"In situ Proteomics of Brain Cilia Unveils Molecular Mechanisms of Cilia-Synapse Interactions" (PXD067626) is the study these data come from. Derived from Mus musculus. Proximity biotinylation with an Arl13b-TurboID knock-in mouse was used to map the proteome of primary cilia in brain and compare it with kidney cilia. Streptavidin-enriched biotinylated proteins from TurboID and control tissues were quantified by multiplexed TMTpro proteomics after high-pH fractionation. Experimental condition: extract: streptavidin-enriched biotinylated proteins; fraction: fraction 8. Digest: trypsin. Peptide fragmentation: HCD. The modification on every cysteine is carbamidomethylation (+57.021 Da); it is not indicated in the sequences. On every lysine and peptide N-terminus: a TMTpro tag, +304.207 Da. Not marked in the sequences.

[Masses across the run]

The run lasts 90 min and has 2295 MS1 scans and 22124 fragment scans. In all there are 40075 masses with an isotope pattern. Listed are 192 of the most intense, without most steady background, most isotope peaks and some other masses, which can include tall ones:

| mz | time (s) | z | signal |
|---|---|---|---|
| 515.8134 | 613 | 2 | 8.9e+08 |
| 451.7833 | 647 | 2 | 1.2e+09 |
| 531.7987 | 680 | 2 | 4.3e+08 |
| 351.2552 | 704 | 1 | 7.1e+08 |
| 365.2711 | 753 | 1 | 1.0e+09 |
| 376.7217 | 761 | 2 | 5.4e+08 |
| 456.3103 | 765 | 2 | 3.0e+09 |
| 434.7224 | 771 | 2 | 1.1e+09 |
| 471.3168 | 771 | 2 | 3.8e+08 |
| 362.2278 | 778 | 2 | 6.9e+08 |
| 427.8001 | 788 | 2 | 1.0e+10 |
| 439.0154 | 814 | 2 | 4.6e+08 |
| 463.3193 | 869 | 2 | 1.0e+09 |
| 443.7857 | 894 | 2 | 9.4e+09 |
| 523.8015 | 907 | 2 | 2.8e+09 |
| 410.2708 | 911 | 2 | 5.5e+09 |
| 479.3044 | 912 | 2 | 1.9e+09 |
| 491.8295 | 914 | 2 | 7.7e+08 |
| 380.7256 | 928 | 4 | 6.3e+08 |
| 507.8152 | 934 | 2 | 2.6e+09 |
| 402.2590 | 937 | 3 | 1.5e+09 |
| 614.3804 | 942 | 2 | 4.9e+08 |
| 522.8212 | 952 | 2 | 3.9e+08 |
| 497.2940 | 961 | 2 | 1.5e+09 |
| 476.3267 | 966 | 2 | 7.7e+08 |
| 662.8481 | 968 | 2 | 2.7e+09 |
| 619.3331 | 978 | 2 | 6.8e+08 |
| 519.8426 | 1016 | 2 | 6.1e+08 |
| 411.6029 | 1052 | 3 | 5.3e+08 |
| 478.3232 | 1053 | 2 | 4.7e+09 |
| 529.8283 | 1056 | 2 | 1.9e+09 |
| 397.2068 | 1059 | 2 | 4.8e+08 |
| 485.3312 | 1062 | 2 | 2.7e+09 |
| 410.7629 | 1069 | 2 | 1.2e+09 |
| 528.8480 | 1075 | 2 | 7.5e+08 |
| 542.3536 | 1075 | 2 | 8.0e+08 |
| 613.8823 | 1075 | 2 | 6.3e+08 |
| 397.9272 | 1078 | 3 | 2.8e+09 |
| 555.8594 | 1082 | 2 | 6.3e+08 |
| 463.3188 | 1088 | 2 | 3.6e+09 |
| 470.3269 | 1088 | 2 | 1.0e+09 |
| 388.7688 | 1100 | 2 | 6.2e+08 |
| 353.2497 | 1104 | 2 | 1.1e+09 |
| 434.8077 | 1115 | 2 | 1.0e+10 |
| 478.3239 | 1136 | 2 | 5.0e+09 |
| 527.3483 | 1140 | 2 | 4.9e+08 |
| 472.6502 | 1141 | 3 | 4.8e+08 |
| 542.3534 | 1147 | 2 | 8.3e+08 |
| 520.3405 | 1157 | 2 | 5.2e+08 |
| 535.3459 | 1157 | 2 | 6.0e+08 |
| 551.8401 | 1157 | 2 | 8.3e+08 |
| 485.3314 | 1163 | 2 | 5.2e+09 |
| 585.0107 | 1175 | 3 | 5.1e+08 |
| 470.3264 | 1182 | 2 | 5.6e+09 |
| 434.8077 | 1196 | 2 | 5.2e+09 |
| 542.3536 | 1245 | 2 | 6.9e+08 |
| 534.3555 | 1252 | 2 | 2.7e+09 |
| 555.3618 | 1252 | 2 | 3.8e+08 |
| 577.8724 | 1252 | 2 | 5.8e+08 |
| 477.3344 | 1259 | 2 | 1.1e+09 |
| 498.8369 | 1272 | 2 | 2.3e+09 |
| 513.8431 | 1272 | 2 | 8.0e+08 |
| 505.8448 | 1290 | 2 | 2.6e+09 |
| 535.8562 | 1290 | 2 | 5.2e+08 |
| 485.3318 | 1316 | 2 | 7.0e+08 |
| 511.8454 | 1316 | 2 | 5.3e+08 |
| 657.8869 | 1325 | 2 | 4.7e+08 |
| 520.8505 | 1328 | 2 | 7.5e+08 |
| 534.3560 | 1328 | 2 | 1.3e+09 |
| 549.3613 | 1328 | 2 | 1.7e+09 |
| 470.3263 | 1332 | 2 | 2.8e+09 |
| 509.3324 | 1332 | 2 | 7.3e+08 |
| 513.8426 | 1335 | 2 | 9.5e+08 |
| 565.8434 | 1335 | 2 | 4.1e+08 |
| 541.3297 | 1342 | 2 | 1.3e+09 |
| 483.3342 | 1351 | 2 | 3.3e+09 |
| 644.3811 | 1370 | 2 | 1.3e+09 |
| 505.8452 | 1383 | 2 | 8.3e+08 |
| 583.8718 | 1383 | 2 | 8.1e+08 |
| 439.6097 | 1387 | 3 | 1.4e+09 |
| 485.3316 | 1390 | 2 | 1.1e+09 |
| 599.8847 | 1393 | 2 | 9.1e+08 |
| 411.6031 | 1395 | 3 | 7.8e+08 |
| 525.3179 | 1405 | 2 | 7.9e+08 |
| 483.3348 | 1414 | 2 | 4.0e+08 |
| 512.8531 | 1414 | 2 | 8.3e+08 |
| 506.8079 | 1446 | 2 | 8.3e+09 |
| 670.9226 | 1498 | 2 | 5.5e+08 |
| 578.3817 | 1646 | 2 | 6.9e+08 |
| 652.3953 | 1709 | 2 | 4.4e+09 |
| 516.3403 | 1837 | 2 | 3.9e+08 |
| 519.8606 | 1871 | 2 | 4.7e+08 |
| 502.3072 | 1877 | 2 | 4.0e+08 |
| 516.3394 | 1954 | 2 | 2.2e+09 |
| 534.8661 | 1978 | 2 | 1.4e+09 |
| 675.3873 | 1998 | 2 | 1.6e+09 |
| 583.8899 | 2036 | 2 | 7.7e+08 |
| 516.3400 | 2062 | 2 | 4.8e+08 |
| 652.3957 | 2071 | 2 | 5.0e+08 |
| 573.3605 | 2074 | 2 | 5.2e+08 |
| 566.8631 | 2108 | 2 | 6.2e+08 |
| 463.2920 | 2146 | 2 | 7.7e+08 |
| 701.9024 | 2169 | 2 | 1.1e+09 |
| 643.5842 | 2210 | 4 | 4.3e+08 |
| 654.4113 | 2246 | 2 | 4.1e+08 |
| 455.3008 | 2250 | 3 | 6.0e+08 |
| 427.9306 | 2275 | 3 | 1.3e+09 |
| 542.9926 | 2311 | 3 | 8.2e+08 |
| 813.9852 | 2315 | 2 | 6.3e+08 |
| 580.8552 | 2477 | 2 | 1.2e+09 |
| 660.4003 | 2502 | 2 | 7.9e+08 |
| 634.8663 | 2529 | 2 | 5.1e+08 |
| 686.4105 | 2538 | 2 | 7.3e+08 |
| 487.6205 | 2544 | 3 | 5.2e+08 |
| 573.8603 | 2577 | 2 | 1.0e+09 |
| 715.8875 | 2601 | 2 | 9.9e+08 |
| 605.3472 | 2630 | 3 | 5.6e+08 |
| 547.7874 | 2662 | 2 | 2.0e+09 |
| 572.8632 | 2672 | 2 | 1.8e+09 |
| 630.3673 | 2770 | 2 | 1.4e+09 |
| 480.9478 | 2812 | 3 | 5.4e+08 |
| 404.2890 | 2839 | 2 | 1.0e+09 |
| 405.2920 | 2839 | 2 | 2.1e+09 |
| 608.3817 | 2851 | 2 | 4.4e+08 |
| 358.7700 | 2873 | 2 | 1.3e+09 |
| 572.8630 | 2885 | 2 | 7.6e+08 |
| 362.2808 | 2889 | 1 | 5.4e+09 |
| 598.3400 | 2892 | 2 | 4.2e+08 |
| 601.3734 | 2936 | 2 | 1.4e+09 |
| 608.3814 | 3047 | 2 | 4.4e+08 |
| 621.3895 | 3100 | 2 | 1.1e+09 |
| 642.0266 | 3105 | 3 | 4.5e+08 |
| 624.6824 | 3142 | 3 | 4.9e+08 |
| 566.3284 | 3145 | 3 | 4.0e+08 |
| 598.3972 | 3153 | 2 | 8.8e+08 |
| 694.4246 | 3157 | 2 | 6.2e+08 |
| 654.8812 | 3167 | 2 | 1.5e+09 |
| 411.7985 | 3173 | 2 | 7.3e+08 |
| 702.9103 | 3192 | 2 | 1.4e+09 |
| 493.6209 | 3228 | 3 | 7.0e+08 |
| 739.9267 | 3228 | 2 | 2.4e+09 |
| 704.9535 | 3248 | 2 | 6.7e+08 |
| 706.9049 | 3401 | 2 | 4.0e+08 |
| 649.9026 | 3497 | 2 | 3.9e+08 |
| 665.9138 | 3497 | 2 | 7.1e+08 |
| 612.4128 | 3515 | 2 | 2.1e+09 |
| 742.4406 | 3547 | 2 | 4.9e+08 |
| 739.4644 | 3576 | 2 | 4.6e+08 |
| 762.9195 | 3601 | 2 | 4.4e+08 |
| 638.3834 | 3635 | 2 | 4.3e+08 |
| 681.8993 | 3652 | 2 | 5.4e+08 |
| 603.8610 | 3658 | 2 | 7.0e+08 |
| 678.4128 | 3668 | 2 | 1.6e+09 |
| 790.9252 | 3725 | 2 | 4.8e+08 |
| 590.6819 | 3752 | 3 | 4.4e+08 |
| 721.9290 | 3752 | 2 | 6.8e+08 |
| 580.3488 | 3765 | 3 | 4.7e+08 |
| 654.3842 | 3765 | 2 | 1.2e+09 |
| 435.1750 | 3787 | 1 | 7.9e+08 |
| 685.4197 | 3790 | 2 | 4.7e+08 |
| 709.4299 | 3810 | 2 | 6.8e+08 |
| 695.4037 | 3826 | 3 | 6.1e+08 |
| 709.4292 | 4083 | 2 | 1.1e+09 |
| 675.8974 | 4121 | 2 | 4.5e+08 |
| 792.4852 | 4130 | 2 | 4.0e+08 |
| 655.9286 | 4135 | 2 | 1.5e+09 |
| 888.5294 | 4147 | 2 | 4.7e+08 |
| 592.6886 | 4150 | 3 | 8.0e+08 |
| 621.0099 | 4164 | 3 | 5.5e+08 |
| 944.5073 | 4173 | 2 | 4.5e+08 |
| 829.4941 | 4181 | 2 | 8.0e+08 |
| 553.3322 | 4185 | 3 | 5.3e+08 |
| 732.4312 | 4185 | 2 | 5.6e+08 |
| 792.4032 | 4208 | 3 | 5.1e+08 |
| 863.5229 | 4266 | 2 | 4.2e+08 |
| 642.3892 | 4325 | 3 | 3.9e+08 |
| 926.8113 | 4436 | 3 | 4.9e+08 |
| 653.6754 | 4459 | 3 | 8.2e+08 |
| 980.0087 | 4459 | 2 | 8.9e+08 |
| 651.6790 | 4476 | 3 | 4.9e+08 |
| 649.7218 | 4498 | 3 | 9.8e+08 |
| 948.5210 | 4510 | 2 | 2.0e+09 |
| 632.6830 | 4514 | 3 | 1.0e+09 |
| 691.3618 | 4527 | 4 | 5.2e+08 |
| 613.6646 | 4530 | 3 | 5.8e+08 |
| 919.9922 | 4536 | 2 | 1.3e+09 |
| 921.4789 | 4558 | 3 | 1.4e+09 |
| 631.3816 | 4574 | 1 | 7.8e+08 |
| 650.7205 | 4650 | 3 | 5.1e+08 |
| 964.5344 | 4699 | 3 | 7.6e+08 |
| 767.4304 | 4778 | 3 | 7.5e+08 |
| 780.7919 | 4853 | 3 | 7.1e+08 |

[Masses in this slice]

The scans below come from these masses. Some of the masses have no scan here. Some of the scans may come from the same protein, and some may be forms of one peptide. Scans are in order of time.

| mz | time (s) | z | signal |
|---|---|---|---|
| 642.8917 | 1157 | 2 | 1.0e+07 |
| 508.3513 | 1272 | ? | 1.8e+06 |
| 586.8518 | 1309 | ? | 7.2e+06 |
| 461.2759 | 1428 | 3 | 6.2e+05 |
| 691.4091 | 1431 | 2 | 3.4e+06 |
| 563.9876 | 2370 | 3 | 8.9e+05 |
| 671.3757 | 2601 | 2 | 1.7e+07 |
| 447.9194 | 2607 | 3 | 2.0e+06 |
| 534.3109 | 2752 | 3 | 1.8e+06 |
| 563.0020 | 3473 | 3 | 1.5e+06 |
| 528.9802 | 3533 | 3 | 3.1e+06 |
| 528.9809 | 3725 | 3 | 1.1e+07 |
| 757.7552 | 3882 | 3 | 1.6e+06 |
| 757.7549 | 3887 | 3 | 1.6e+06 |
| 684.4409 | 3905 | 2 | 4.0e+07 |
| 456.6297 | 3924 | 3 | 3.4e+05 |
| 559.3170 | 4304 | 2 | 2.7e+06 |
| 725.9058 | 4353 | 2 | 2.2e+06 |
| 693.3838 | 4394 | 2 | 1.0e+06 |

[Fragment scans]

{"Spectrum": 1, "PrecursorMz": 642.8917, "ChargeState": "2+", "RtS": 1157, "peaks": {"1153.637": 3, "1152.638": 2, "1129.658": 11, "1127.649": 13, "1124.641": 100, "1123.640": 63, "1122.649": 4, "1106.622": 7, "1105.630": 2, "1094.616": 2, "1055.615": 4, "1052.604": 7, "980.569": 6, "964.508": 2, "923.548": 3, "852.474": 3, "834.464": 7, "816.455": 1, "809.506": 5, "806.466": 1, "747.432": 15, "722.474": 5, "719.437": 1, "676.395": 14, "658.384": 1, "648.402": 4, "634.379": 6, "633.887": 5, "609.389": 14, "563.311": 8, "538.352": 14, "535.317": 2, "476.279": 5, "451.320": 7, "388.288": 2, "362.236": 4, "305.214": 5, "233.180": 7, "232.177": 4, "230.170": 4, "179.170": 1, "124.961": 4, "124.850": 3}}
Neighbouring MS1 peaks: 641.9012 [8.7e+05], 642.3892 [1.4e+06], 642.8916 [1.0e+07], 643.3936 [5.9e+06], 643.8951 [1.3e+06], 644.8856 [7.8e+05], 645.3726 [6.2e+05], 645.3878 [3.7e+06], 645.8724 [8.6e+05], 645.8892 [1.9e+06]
Shortlist:
- GNSLASK (high)
Fragment annotation: 305.21 -> whole tag | 362.24 -> b1 | 451.32 -> y1 | 476.28 -> b2 | 535.32 -> a3 | 538.35 -> y2 | 563.31 -> b3 | 609.39 -> y3 | 633.89 -> precursor-H2O 2+ | 634.38 -> precursor-NH3 2+ | 648.40 -> a4 | 658.38 -> b4-H2O | 676.40 -> b4 | 719.44 -> a5 | 722.47 -> y4 | 747.43 -> b5 | 806.47 -> a6 | 809.51 -> y5 | 816.46 -> b6-H2O | 834.46 -> b6 | 923.55 -> y6

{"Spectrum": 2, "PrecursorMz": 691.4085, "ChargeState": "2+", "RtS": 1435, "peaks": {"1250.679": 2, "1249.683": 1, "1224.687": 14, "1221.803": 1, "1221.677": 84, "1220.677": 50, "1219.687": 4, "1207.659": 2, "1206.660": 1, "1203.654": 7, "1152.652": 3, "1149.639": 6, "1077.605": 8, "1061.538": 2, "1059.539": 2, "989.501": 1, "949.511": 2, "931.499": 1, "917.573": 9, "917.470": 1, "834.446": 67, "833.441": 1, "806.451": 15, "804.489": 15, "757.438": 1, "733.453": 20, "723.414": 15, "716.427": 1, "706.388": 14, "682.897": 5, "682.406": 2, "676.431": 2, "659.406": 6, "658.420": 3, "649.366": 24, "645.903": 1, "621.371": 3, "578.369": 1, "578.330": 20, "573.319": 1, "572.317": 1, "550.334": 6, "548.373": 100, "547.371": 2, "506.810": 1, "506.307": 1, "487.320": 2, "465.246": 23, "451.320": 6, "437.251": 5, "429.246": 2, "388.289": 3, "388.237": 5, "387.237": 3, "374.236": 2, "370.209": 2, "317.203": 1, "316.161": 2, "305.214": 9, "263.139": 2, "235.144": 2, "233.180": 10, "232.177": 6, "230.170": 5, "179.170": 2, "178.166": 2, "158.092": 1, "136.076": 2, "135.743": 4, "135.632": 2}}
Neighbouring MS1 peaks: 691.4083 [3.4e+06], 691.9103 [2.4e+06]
Shortlist:
- CLAGQPK (high)
Fragment annotation: 305.21 -> whole tag | 370.21 -> int(LAGQ) | 437.25 -> a1 | 451.32 -> y1 | 465.25 -> b1 | 548.37 -> y2 | 550.33 -> a2 | 578.33 -> b2 | 621.37 -> a3 | 649.37 -> b3 | 658.42 -> y3-H2O | 659.41 -> y3-NH3 | 676.43 -> y3 | 682.41 -> precursor-H2O 2+ | 682.90 -> precursor-NH3 2+ | 706.39 -> b4 | 716.43 -> y4-NH3 | 733.45 -> y4 | 804.49 -> y5 | 806.45 -> a5 | 834.45 -> b5 | 917.57 -> y6 | 931.50 -> b6

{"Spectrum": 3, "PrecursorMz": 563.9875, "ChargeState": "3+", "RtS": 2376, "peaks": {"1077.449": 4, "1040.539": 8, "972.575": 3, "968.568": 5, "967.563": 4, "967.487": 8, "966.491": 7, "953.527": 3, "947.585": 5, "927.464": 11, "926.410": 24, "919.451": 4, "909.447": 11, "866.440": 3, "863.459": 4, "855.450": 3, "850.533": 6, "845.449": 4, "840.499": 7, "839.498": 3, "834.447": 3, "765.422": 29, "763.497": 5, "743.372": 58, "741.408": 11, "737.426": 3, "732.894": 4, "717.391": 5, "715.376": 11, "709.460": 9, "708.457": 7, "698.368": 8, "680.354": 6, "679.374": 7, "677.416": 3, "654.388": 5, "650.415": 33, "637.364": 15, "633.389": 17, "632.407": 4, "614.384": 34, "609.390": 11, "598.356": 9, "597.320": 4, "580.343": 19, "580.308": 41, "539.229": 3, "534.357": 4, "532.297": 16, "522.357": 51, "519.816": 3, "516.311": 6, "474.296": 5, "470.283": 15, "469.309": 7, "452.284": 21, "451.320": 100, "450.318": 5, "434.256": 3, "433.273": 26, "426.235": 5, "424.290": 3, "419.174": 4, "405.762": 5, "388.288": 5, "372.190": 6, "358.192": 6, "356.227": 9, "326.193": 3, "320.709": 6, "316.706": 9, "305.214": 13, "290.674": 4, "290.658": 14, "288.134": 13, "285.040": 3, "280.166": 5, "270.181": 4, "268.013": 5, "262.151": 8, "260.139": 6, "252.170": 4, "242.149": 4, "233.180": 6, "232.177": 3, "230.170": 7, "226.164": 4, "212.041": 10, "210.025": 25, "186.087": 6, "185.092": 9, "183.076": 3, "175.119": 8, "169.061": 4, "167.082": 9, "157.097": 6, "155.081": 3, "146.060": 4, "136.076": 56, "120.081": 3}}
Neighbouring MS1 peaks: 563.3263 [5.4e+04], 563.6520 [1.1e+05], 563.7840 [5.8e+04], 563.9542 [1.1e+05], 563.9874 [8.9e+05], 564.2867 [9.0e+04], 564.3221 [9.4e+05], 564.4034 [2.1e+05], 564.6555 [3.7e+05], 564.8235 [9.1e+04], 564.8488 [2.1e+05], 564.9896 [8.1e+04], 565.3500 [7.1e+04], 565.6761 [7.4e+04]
Shortlist:
- QM(ox)YPSIQAK (high)
Fragment annotation: 136.08 -> immonium Y | 157.10 -> int(PS-CO) | 167.08 -> int(PS-H2O) | 185.09 -> int(PS) | 226.16 -> y1 2+ | 242.15 -> int(IQ) | 305.21 -> whole tag | 426.24 -> int(PSIQ) | 433.27 -> b1 | 451.32 -> y1 | 474.30 -> y6 2+ | 516.31 -> b2-CH4SO | 522.36 -> y2 | 580.31 -> b2 | 632.41 -> y3-H2O | 633.39 -> y3-NH3 | 650.42 -> y3 | 679.37 -> b3-CH4SO | 715.38 -> a3 | 743.37 -> b3 | 763.50 -> y4 | 850.53 -> y5 | 863.46 -> b5-CH4SO | 909.45 -> b5-H2O | 927.46 -> b5 | 947.59 -> y6 | 1040.54 -> b6

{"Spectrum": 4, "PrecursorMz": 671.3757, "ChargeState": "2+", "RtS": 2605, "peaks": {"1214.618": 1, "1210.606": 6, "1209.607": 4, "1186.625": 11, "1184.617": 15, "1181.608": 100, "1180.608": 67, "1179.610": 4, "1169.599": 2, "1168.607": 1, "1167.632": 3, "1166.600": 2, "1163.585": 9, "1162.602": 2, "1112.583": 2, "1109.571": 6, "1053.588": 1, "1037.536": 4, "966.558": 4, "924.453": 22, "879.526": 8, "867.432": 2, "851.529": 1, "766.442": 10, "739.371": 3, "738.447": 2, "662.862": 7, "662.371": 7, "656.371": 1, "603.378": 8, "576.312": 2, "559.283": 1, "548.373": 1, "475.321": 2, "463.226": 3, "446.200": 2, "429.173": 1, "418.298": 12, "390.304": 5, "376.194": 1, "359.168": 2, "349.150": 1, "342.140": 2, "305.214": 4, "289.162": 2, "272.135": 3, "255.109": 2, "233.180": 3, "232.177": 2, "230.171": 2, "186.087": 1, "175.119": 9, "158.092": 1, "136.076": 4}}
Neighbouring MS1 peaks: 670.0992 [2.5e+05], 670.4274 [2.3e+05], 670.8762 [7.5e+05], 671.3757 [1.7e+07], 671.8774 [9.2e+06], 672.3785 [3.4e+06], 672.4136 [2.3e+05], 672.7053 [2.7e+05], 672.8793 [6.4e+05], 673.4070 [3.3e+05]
Shortlist:
- IGQYLSSNR (high)
Fragment annotation: 136.08 -> immonium Y | 158.09 -> y1-NH3 | 175.12 -> y1 | 272.14 -> y2-NH3 | 289.16 -> y2 | 305.21 -> whole tag | 349.15 -> int(GQY) | 359.17 -> y3-NH3 | 376.19 -> y3 | 390.30 -> a1 | 418.30 -> b1 | 446.20 -> y4-NH3 | 463.23 -> y4 | 475.32 -> b2 | 559.28 -> y5-NH3 | 576.31 -> y5 | 603.38 -> b3 | 662.37 -> precursor-H2O 2+ | 662.86 -> precursor-NH3 2+ | 738.45 -> a4 | 739.37 -> y6 | 766.44 -> b4 | 851.53 -> a5 | 867.43 -> y7 | 879.53 -> b5 | 924.45 -> y8 | 966.56 -> b6 | 1053.59 -> b7 | 1167.63 -> b8

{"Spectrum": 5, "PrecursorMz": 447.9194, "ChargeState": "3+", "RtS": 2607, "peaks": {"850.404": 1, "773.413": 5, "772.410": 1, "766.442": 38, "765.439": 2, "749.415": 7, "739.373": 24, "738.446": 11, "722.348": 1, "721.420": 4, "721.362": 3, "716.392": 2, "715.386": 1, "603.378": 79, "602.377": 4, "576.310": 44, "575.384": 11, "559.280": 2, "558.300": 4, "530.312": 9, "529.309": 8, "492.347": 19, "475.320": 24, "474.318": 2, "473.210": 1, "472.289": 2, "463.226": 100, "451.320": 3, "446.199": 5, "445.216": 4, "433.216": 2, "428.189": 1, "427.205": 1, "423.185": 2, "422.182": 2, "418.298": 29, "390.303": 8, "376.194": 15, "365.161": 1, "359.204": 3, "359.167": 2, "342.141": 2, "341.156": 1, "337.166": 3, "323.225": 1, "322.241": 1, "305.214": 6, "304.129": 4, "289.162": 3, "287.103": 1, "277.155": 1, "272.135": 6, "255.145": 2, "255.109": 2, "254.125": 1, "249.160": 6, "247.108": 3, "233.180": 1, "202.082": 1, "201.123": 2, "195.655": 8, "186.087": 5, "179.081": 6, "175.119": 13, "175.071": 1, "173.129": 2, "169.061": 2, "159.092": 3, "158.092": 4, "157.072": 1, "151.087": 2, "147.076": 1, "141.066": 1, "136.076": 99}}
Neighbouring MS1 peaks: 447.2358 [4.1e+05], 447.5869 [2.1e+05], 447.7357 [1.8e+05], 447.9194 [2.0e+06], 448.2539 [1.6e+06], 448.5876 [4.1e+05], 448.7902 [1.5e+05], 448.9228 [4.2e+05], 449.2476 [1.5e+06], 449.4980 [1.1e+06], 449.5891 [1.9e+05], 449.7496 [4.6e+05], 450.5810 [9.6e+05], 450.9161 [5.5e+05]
Same neutral mass as scan 4, in a different charge state and at about the same time. The peaks in common include that scan's b3, b4, y1, y2, y3, y4, y5 and y6.
Shortlist:
- IGQYLSSNR (high)
Fragment annotation: 136.08 -> immonium Y | 147.08 -> int(SS-CO) | 158.09 -> y1-NH3 | 173.13 -> int(LS-CO) | 175.07 -> int(SS) | 175.12 -> y1 | 186.09 -> int(GQ) | 201.12 -> int(LS) | 202.08 -> int(SN) | 249.16 -> int(YL-CO) | 272.14 -> y2-NH3 | 277.16 -> int(YL) | 289.16 -> y2 | 305.21 -> whole tag | 359.17 -> y3-NH3 | 376.19 -> y3 | 390.30 -> a1 | 418.30 -> b1 | 445.22 -> y4-H2O | 446.20 -> y4-NH3 | 463.23 -> y4 | 475.32 -> b2 | 558.30 -> y5-H2O | 559.28 -> y5-NH3 | 575.38 -> a3 | 576.31 -> y5 | 603.38 -> b3 | 721.36 -> y6-H2O | 722.35 -> y6-NH3 | 738.45 -> a4 | 739.37 -> y6 | 749.42 -> b4-NH3 | 766.44 -> b4 | 850.40 -> y7-NH3

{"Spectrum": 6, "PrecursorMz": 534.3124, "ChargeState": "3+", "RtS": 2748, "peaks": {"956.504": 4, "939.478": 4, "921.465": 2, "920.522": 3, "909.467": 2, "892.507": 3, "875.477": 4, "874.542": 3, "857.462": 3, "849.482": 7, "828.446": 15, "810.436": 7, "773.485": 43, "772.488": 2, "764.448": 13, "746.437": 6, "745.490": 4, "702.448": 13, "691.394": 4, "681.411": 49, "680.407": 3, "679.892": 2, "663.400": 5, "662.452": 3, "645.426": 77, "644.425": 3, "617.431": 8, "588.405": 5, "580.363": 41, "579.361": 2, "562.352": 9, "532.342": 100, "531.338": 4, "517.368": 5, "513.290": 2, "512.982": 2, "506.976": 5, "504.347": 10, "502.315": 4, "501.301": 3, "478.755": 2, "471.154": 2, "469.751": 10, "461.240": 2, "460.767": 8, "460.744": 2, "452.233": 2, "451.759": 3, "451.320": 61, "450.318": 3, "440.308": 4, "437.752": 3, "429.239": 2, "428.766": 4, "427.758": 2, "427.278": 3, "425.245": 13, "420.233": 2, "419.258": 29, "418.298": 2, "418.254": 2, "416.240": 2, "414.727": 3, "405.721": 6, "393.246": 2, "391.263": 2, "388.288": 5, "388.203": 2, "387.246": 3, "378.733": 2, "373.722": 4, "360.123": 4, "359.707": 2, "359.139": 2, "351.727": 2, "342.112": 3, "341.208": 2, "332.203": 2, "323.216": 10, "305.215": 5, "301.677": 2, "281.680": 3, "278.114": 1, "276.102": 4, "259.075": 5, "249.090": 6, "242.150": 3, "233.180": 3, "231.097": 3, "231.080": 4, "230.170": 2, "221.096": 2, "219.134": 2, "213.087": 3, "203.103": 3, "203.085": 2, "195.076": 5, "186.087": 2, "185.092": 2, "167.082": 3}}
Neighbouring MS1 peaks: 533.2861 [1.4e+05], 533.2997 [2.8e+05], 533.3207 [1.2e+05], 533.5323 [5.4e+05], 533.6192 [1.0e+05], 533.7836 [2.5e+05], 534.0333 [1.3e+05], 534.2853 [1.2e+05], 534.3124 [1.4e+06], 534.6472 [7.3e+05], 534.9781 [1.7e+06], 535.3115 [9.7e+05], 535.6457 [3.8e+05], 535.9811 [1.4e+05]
Shortlist:
- NLLQM(ox)TEK (high)
Fragment annotation: 203.10 -> int(TE-CO) | 213.09 -> int(TE-H2O) | 221.10 -> int(M(ox)T-CO) | 231.08 -> int(M(ox)T-H2O) | 231.10 -> int(TE) | 242.15 -> int(LQ) | 249.09 -> int(M(ox)T) | 276.10 -> int(QM(ox)) | 281.68 -> y2-H2O 2+ | 305.22 -> whole tag | 332.20 -> y3-H2O 2+ | 341.21 -> y3 2+ | 391.26 -> a1 | 405.72 -> y4-H2O 2+ | 414.73 -> y4 2+ | 419.26 -> b1 | 451.32 -> y1 | 469.75 -> y5-H2O 2+ | 478.76 -> y5 2+ | 504.35 -> a2 | 512.98 -> precursor-CH4SO 3+ | 532.34 -> b2 | 562.35 -> y2-H2O | 580.36 -> y2 | 617.43 -> a3 | 645.43 -> b3 | 663.40 -> y3-H2O | 681.41 -> y3 | 745.49 -> a4 | 764.45 -> y4-CH4SO | 773.49 -> b4 | 810.44 -> y4-H2O | 828.45 -> y4 | 892.51 -> y5-CH4SO | 920.52 -> b5 | 939.48 -> y5-NH3 | 956.50 -> y5

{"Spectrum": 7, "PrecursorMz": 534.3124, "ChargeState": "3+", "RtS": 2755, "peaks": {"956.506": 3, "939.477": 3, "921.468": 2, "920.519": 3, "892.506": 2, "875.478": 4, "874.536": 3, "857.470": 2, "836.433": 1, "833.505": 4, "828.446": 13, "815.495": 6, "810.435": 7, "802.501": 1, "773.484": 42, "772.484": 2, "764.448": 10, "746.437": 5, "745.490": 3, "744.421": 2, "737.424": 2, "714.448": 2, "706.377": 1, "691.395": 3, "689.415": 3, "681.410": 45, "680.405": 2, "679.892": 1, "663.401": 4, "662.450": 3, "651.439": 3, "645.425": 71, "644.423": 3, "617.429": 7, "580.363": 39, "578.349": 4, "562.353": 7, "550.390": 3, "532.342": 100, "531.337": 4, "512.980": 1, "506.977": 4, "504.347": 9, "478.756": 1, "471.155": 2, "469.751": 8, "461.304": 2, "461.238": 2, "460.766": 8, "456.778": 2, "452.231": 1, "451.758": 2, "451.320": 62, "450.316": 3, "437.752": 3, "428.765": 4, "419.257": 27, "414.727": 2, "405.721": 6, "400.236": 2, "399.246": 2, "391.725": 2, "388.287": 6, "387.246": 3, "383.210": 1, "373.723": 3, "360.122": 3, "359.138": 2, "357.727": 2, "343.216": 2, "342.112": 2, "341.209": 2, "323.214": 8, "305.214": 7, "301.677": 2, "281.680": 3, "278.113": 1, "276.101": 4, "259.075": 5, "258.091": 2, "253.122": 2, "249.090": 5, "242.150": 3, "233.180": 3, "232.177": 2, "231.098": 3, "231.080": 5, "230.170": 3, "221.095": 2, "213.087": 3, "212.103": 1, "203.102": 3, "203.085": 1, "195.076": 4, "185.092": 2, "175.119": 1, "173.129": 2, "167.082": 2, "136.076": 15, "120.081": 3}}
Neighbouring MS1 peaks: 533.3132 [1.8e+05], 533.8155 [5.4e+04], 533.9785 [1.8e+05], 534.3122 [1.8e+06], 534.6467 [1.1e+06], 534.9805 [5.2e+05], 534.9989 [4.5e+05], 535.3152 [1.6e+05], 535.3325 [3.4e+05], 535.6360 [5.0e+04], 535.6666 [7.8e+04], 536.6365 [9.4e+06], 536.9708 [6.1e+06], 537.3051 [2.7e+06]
Same precursor as scan 6 and at about the same time. The peaks in common include that scan's y1, y2, y3, y3 2+, y4, y4 2+, y5 and y5 2+.
Shortlist:
- NLLQM(ox)TEK (high)
Fragment annotation: 203.10 -> int(TE-CO) | 213.09 -> int(TE-H2O) | 221.10 -> int(M(ox)T-CO) | 231.08 -> int(M(ox)T-H2O) | 231.10 -> int(TE) | 242.15 -> int(LQ) | 249.09 -> int(M(ox)T) | 276.10 -> int(QM(ox)) | 281.68 -> y2-H2O 2+ | 305.21 -> whole tag | 341.21 -> y3 2+ | 405.72 -> y4-H2O 2+ | 414.73 -> y4 2+ | 419.26 -> b1 | 451.32 -> y1 | 469.75 -> y5-H2O 2+ | 478.76 -> y5 2+ | 504.35 -> a2 | 512.98 -> precursor-CH4SO 3+ | 532.34 -> b2 | 562.35 -> y2-H2O | 580.36 -> y2 | 617.43 -> a3 | 645.43 -> b3 | 663.40 -> y3-H2O | 681.41 -> y3 | 745.49 -> a4 | 764.45 -> y4-CH4SO | 773.48 -> b4 | 810.44 -> y4-H2O | 828.45 -> y4 | 892.51 -> y5-CH4SO | 920.52 -> b5 | 939.48 -> y5-NH3 | 956.51 -> y5

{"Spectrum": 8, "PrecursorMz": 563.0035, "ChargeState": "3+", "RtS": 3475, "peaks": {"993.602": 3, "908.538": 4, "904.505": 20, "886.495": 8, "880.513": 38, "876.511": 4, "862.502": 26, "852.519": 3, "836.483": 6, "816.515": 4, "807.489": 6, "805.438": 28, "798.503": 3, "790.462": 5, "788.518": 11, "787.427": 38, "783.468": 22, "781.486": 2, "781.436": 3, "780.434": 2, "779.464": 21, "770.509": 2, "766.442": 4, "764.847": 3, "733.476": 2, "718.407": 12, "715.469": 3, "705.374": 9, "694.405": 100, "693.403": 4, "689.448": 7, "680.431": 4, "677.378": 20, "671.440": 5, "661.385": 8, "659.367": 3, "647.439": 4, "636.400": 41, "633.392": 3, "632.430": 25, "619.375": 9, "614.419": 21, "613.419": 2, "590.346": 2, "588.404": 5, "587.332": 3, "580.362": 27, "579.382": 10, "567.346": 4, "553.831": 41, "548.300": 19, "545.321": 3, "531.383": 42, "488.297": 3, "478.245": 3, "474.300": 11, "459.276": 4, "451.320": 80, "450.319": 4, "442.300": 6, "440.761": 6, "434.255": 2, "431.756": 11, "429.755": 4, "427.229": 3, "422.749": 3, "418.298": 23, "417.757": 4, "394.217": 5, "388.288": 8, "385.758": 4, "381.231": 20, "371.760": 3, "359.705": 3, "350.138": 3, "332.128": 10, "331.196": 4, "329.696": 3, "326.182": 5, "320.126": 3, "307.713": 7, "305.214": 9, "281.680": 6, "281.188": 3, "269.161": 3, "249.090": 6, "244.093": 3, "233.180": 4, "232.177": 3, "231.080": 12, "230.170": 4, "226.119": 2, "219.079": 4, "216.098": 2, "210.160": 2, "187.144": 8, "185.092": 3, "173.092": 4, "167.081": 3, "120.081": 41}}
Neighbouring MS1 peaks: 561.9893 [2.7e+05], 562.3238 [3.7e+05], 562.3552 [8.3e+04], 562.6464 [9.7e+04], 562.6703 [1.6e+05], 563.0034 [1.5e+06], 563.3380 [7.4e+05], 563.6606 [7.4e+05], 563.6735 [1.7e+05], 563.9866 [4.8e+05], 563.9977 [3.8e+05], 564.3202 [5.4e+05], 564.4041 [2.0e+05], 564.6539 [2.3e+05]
Shortlist:
- LITM(ox)TINEK (high)
Fragment annotation: 216.10 -> int(NE-CO) | 231.08 -> int(TM(ox)-H2O) | 244.09 -> int(NE) | 249.09 -> int(TM(ox)) | 281.68 -> y2-H2O 2+ | 305.21 -> whole tag | 332.13 -> int(TM(ox)T-H2O) | 350.14 -> int(TM(ox)T) | 418.30 -> b1 | 451.32 -> y1 | 531.38 -> b2 | 580.36 -> y2 | 614.42 -> b3-H2O | 632.43 -> b3 | 677.38 -> y3-NH3 | 694.41 -> y3 | 715.47 -> b4-CH4SO | 779.46 -> b4 | 790.46 -> y4-NH3 | 807.49 -> y4 | 816.52 -> b5-CH4SO | 852.52 -> a5 | 862.50 -> b5-H2O | 880.51 -> b5 | 908.54 -> y5 | 993.60 -> b6

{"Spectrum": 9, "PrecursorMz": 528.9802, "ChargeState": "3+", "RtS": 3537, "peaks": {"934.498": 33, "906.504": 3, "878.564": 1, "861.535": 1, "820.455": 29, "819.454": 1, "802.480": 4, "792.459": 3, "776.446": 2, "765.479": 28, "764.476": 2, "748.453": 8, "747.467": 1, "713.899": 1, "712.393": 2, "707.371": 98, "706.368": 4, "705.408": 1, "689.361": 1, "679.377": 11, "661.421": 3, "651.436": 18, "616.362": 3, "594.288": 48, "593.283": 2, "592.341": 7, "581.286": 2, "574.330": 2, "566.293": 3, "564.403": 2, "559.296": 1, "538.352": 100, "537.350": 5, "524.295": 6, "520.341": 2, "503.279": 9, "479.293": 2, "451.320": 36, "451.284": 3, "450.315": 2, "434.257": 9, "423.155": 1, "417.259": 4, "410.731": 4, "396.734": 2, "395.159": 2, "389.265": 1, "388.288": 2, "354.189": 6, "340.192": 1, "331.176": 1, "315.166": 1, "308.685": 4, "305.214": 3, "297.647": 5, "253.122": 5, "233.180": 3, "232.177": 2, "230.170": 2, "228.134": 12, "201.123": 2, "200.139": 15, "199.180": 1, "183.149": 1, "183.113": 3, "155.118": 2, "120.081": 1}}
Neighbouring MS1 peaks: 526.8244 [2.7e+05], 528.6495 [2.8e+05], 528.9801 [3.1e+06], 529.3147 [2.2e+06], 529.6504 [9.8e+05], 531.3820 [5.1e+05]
Shortlist:
- ECLINISK (high)
Fragment annotation: 183.11 -> int(IS-H2O) | 200.14 -> int(IN-CO) | 201.12 -> int(IS) | 228.13 -> int(IN) | 305.21 -> whole tag | 315.17 -> int(NIS) | 434.26 -> b1 | 451.32 -> y1 | 520.34 -> y2-H2O | 538.35 -> y2 | 566.29 -> a2 | 594.29 -> b2 | 651.44 -> y3 | 679.38 -> a3 | 689.36 -> b3-H2O | 707.37 -> b3 | 747.47 -> y4-H2O | 748.45 -> y4-NH3 | 765.48 -> y4 | 792.46 -> a4 | 820.46 -> b4 | 861.54 -> y5-NH3 | 878.56 -> y5 | 906.50 -> a5 | 934.50 -> b5

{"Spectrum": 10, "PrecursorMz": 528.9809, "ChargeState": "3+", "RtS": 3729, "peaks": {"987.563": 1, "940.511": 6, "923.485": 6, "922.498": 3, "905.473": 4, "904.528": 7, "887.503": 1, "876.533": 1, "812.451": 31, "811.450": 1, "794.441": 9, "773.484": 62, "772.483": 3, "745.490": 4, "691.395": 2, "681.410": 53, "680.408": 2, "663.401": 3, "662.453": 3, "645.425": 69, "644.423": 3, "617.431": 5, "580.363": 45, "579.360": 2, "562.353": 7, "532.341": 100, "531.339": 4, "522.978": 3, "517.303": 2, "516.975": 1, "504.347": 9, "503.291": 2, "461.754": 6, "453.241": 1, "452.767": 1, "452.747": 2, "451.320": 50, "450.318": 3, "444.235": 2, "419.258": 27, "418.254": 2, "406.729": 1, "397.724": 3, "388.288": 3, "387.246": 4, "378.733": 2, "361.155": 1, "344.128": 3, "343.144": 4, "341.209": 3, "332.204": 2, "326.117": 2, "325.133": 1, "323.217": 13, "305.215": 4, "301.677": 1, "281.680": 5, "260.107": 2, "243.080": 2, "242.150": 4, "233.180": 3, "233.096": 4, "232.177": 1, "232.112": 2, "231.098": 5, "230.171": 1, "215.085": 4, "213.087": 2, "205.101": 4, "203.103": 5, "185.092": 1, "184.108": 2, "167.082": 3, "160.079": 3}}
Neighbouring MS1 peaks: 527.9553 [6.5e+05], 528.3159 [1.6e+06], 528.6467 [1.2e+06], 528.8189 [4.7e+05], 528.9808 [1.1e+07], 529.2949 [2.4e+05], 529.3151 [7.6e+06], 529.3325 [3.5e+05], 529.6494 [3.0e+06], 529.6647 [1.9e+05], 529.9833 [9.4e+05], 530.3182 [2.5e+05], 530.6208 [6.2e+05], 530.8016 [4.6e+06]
Compared with scan 6, the neutral mass is about 15.99 Da lighter. Recurring here: that scan's b1, b2, b3, b4, y1, y2, y3 and y3 2+. Shifted by that mass, divided by the ion's charge: scan 6's b5 to 904.53, y4 to 812.45, y4 2+ to 406.73, y5 to 940.51.
Shortlist:
- NLLQMTEK (high)
Fragment annotation: 203.10 -> int(TE-CO) | 205.10 -> int(MT-CO) | 213.09 -> int(TE-H2O) | 215.09 -> int(MT-H2O) | 231.10 -> int(TE) | 232.11 -> int(QM-CO) | 233.10 -> int(MT) | 242.15 -> int(LQ) | 260.11 -> int(QM) | 281.68 -> y2-H2O 2+ | 305.22 -> whole tag | 332.20 -> y3-H2O 2+ | 341.21 -> y3 2+ | 343.14 -> int(QMT-H2O) | 361.16 -> int(QMT) | 397.72 -> y4-H2O 2+ | 406.73 -> y4 2+ | 419.26 -> b1 | 451.32 -> y1 | 461.75 -> y5-H2O 2+ | 504.35 -> a2 | 522.98 -> precursor-H2O 3+ | 532.34 -> b2 | 562.35 -> y2-H2O | 580.36 -> y2 | 617.43 -> a3 | 645.43 -> b3 | 663.40 -> y3-H2O | 681.41 -> y3 | 745.49 -> a4 | 773.48 -> b4 | 794.44 -> y4-H2O | 812.45 -> y4 | 876.53 -> a5 | 887.50 -> b5-NH3 | 904.53 -> b5 | 922.50 -> y5-H2O | 923.49 -> y5-NH3 | 940.51 -> y5 | 987.56 -> b6-H2O

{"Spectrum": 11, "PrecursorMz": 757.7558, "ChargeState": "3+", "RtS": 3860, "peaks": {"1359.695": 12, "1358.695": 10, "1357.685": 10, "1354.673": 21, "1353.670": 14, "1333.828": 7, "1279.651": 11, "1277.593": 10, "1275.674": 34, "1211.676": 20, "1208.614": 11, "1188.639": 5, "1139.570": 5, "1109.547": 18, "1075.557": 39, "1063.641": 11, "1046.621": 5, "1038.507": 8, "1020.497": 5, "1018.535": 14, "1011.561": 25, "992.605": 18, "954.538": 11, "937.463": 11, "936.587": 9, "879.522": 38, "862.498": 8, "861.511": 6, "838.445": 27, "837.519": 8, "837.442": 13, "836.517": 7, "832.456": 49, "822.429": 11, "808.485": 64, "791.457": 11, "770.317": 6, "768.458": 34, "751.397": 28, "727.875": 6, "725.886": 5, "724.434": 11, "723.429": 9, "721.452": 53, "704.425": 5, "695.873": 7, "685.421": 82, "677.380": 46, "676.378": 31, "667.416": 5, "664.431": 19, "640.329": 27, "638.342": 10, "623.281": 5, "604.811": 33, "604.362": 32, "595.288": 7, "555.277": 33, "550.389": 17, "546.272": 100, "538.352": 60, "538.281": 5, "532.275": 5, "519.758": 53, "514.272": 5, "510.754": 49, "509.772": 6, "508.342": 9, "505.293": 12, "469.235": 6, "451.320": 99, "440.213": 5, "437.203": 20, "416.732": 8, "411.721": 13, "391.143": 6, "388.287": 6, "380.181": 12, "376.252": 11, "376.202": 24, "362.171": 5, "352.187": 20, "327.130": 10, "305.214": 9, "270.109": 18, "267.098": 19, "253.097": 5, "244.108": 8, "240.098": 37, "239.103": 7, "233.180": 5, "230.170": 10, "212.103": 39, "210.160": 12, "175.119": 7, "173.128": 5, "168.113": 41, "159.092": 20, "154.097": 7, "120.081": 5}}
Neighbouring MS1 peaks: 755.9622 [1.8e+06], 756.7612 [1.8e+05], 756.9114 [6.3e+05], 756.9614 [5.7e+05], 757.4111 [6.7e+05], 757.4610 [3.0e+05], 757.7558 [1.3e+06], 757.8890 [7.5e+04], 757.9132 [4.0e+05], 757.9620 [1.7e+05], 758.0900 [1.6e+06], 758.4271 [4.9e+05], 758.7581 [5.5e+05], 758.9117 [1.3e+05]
Shortlist:
- AEVM(ox)ADTAVALASGNVK (high)
Fragment annotation: 305.21 -> whole tag | 376.25 -> b1 | 451.32 -> y1 | 505.29 -> b2 | 550.39 -> y2 | 604.36 -> b3 | 664.43 -> y3 | 704.43 -> y4-NH3 | 721.45 -> y4 | 751.40 -> b4 | 791.46 -> y5-NH3 | 808.49 -> y5 | 822.43 -> b5 | 861.51 -> y6-H2O | 862.50 -> y6-NH3 | 879.52 -> y6 | 937.46 -> b6 | 992.61 -> y7 | 1020.50 -> b7-H2O | 1038.51 -> b7 | 1046.62 -> y8-NH3 | 1063.64 -> y8 | 1109.55 -> b8 | 1208.61 -> b9 | 1279.65 -> b10

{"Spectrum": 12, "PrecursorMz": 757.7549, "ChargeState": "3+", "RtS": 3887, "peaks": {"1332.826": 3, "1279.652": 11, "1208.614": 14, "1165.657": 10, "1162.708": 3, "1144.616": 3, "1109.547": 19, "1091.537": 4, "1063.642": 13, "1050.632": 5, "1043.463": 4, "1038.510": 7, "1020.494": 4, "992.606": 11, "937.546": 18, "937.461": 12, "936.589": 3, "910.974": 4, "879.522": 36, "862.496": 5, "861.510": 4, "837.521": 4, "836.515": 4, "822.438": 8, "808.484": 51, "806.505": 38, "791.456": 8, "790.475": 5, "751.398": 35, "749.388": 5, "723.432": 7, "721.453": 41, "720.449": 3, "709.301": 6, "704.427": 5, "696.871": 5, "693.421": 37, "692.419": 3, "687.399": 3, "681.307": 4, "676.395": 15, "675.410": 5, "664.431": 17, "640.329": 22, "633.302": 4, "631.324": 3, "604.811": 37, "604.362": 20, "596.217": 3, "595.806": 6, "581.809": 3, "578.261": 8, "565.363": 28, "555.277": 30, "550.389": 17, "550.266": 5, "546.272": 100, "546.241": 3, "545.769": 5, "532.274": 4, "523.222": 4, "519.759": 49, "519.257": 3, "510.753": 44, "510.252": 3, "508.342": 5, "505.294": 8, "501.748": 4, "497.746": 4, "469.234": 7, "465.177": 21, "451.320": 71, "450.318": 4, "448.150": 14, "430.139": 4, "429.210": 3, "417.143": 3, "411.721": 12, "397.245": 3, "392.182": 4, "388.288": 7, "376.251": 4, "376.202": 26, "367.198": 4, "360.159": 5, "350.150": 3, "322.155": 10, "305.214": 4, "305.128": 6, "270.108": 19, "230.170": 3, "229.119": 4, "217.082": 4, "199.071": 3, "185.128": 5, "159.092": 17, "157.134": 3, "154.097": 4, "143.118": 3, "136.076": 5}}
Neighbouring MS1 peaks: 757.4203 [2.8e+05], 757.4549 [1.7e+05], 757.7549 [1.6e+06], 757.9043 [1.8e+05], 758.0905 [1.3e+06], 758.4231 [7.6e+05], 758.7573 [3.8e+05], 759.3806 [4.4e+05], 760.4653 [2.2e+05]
Same precursor as scan 11 and at about the same time. Shared peaks include that scan's y1, y2, y3, y4, y5, y6, y7 and y8.
Shortlist:
- AEVM(ox)ADTAVALASGNVK (high)
Fragment annotation: 305.21 -> whole tag | 376.25 -> b1 | 451.32 -> y1 | 505.29 -> b2 | 550.39 -> y2 | 604.36 -> b3 | 664.43 -> y3 | 687.40 -> b4-CH4SO | 704.43 -> y4-NH3 | 721.45 -> y4 | 751.40 -> b4 | 790.48 -> y5-H2O | 791.46 -> y5-NH3 | 808.48 -> y5 | 822.44 -> b5 | 861.51 -> y6-H2O | 862.50 -> y6-NH3 | 879.52 -> y6 | 937.46 -> b6 | 992.61 -> y7 | 1020.49 -> b7-H2O | 1038.51 -> b7 | 1063.64 -> y8 | 1091.54 -> b8-H2O | 1109.55 -> b8 | 1144.62 -> b9-CH4SO | 1162.71 -> y9 | 1208.61 -> b9 | 1279.65 -> b10

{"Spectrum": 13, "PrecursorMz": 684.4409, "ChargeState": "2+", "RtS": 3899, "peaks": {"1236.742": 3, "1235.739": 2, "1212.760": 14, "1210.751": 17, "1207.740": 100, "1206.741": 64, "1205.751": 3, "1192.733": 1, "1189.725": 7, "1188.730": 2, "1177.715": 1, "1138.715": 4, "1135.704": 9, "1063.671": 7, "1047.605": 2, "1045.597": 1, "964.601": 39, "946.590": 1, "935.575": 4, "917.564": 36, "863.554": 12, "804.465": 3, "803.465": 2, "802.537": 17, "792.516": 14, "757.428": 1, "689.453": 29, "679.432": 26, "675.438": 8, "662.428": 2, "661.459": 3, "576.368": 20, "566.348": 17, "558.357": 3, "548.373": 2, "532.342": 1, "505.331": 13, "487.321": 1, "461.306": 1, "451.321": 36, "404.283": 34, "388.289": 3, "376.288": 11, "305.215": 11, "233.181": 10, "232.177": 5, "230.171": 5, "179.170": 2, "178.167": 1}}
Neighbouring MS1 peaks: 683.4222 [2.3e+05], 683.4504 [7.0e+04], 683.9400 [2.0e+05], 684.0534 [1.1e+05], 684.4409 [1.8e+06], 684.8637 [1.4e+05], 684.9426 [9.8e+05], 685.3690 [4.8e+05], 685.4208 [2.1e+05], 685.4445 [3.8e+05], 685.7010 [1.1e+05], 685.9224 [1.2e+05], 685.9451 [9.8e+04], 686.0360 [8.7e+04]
Shortlist:
- VTAILDK (high)
Fragment annotation: 305.22 -> whole tag | 376.29 -> a1 | 404.28 -> b1 | 451.32 -> y1 | 487.32 -> b2-H2O | 505.33 -> b2 | 548.37 -> a3 | 558.36 -> b3-H2O | 566.35 -> y2 | 576.37 -> b3 | 661.46 -> a4 | 675.44 -> precursor-H2O 2+ | 679.43 -> y3 | 689.45 -> b4 | 792.52 -> y4 | 802.54 -> b5 | 863.55 -> y5 | 917.56 -> b6 | 946.59 -> y6-H2O | 964.60 -> y6

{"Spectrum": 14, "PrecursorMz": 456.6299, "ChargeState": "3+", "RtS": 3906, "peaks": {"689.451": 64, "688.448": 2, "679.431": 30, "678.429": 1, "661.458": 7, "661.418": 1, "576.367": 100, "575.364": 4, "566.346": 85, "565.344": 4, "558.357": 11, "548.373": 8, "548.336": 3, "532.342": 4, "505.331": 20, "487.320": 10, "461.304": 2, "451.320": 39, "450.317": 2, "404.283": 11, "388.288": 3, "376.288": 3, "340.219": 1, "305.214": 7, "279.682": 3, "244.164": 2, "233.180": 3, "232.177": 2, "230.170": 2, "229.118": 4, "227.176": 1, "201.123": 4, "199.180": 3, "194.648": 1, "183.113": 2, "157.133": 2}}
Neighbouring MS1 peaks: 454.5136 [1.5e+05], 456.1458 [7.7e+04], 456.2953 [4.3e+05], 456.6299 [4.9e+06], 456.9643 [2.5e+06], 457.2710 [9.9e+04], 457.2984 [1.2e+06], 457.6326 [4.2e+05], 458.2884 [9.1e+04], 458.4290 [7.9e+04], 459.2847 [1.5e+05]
The same neutral mass as scan 13, at another charge and at about the same time. Recurring here: scan 13's b1, b2, b3, b4, y1, y2 and y3.
Shortlist:
- VTAILDK (high)
Fragment annotation: 199.18 -> int(IL-CO) | 201.12 -> int(LD-CO) | 227.18 -> int(IL) | 229.12 -> int(LD) | 305.21 -> whole tag | 340.22 -> y3 2+ | 376.29 -> a1 | 404.28 -> b1 | 451.32 -> y1 | 487.32 -> b2-H2O | 505.33 -> b2 | 548.34 -> y2-H2O | 548.37 -> a3 | 558.36 -> b3-H2O | 566.35 -> y2 | 576.37 -> b3 | 661.42 -> y3-H2O | 661.46 -> a4 | 679.43 -> y3 | 689.45 -> b4

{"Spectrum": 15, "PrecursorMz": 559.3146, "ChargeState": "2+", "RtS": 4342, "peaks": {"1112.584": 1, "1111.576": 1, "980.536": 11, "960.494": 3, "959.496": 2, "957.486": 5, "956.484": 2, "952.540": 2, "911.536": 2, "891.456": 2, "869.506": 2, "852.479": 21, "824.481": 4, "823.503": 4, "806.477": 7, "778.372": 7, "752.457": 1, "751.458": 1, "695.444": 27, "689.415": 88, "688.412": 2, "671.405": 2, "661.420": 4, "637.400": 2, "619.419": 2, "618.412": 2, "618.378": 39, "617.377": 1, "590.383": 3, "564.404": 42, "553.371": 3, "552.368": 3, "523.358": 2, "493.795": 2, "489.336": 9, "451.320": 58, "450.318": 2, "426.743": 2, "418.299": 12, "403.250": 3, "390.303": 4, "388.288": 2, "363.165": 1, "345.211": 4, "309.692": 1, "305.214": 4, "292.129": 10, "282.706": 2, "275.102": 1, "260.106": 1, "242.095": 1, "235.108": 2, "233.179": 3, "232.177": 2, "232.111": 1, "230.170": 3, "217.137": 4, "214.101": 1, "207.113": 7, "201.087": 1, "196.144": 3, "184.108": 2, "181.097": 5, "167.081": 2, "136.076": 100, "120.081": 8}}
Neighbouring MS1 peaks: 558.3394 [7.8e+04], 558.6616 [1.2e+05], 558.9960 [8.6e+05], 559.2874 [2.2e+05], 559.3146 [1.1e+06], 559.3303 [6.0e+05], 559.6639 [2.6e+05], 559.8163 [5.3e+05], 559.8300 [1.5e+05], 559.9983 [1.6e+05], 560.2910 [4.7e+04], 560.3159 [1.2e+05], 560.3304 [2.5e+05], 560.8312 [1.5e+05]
Shortlist: no peptide assigned

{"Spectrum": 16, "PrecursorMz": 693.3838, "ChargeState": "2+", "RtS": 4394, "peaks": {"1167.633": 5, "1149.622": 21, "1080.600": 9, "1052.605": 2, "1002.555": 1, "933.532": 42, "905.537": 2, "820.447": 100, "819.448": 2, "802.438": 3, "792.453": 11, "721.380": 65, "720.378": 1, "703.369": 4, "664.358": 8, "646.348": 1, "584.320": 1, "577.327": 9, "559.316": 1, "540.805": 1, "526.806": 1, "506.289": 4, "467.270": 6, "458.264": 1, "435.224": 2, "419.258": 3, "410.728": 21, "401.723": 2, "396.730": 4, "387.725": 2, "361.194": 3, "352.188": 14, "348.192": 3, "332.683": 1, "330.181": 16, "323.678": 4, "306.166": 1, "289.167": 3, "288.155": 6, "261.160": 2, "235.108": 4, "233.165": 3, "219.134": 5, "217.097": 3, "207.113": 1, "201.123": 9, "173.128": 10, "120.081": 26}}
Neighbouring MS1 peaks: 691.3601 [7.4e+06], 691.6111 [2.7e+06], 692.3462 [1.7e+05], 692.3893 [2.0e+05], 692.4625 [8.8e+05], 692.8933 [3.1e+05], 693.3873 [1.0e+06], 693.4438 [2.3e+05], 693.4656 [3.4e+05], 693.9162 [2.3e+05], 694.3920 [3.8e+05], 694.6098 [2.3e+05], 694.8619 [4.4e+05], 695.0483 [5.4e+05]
Shortlist:
- NSASGVLFSLS (high)
Fragment annotation: 120.08 -> immonium F | 201.12 -> y2-H2O | 207.11 -> int(FS-CO) | 217.10 -> int(FS-H2O) | 219.13 -> y2 | 233.17 -> int(LF-CO) | 235.11 -> int(FS) | 261.16 -> int(LF) | 288.16 -> y3-H2O | 306.17 -> y3 | 330.18 -> int(LFS-H2O) | 348.19 -> int(LFS) | 419.26 -> b1 | 435.22 -> y4-H2O | 506.29 -> b2 | 559.32 -> b3-H2O | 577.33 -> b3 | 646.35 -> b4-H2O | 664.36 -> b4 | 703.37 -> b5-H2O | 721.38 -> b5 | 792.45 -> a6 | 802.44 -> b6-H2O | 820.45 -> b6 | 905.54 -> a7 | 933.53 -> b7 | 1052.61 -> a8 | 1080.60 -> b8 | 1149.62 -> b9-H2O | 1167.63 -> b9

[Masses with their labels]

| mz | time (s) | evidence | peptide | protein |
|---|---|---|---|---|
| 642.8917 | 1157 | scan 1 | GNSLASK | Nf1 (or a close relative) |
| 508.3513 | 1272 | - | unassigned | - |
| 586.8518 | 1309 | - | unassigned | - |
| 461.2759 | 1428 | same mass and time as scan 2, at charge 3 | CLAGQPK | Nf1 |
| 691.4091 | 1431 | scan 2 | CLAGQPK | Nf1 |
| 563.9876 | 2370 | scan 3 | QM(ox)YPSIQAK | Nf1 |
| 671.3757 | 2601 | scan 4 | IGQYLSSNR | Nf1 |
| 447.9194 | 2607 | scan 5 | IGQYLSSNR | Nf1 |
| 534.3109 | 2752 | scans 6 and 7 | NLLQM(ox)TEK | Nf1 |
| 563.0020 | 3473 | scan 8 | LITM(ox)TINEK | Nf1 |
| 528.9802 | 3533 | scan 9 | ECLINISK | Nf1 |
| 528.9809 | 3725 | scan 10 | NLLQMTEK | Nf1 |
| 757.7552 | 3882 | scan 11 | AEVM(ox)ADTAVALASGNVK | Nf1 |
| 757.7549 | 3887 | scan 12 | AEVM(ox)ADTAVALASGNVK | Nf1 |
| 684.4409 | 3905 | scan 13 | VTAILDK | Nf1 |
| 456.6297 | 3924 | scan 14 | VTAILDK | Nf1 |
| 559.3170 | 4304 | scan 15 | unassigned | - |
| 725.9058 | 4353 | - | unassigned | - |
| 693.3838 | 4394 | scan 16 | NSASGVLFSLS | Nf1 |

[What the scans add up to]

- Scans 1, 2, 3, 4, 5, 6, 7, 8, 9, 10, 11, 12, 13, 14 and 16: 10 peptides of Neurofibromin (Nf1, Q04690). These scans cover residues 41-48, 93-99, 136-146, 1279-1285, 1340-1347, 1520-1528, 1973-1997 and 2030-2046 of its 2841 residues. 1 of the peptides could also come from a close relative.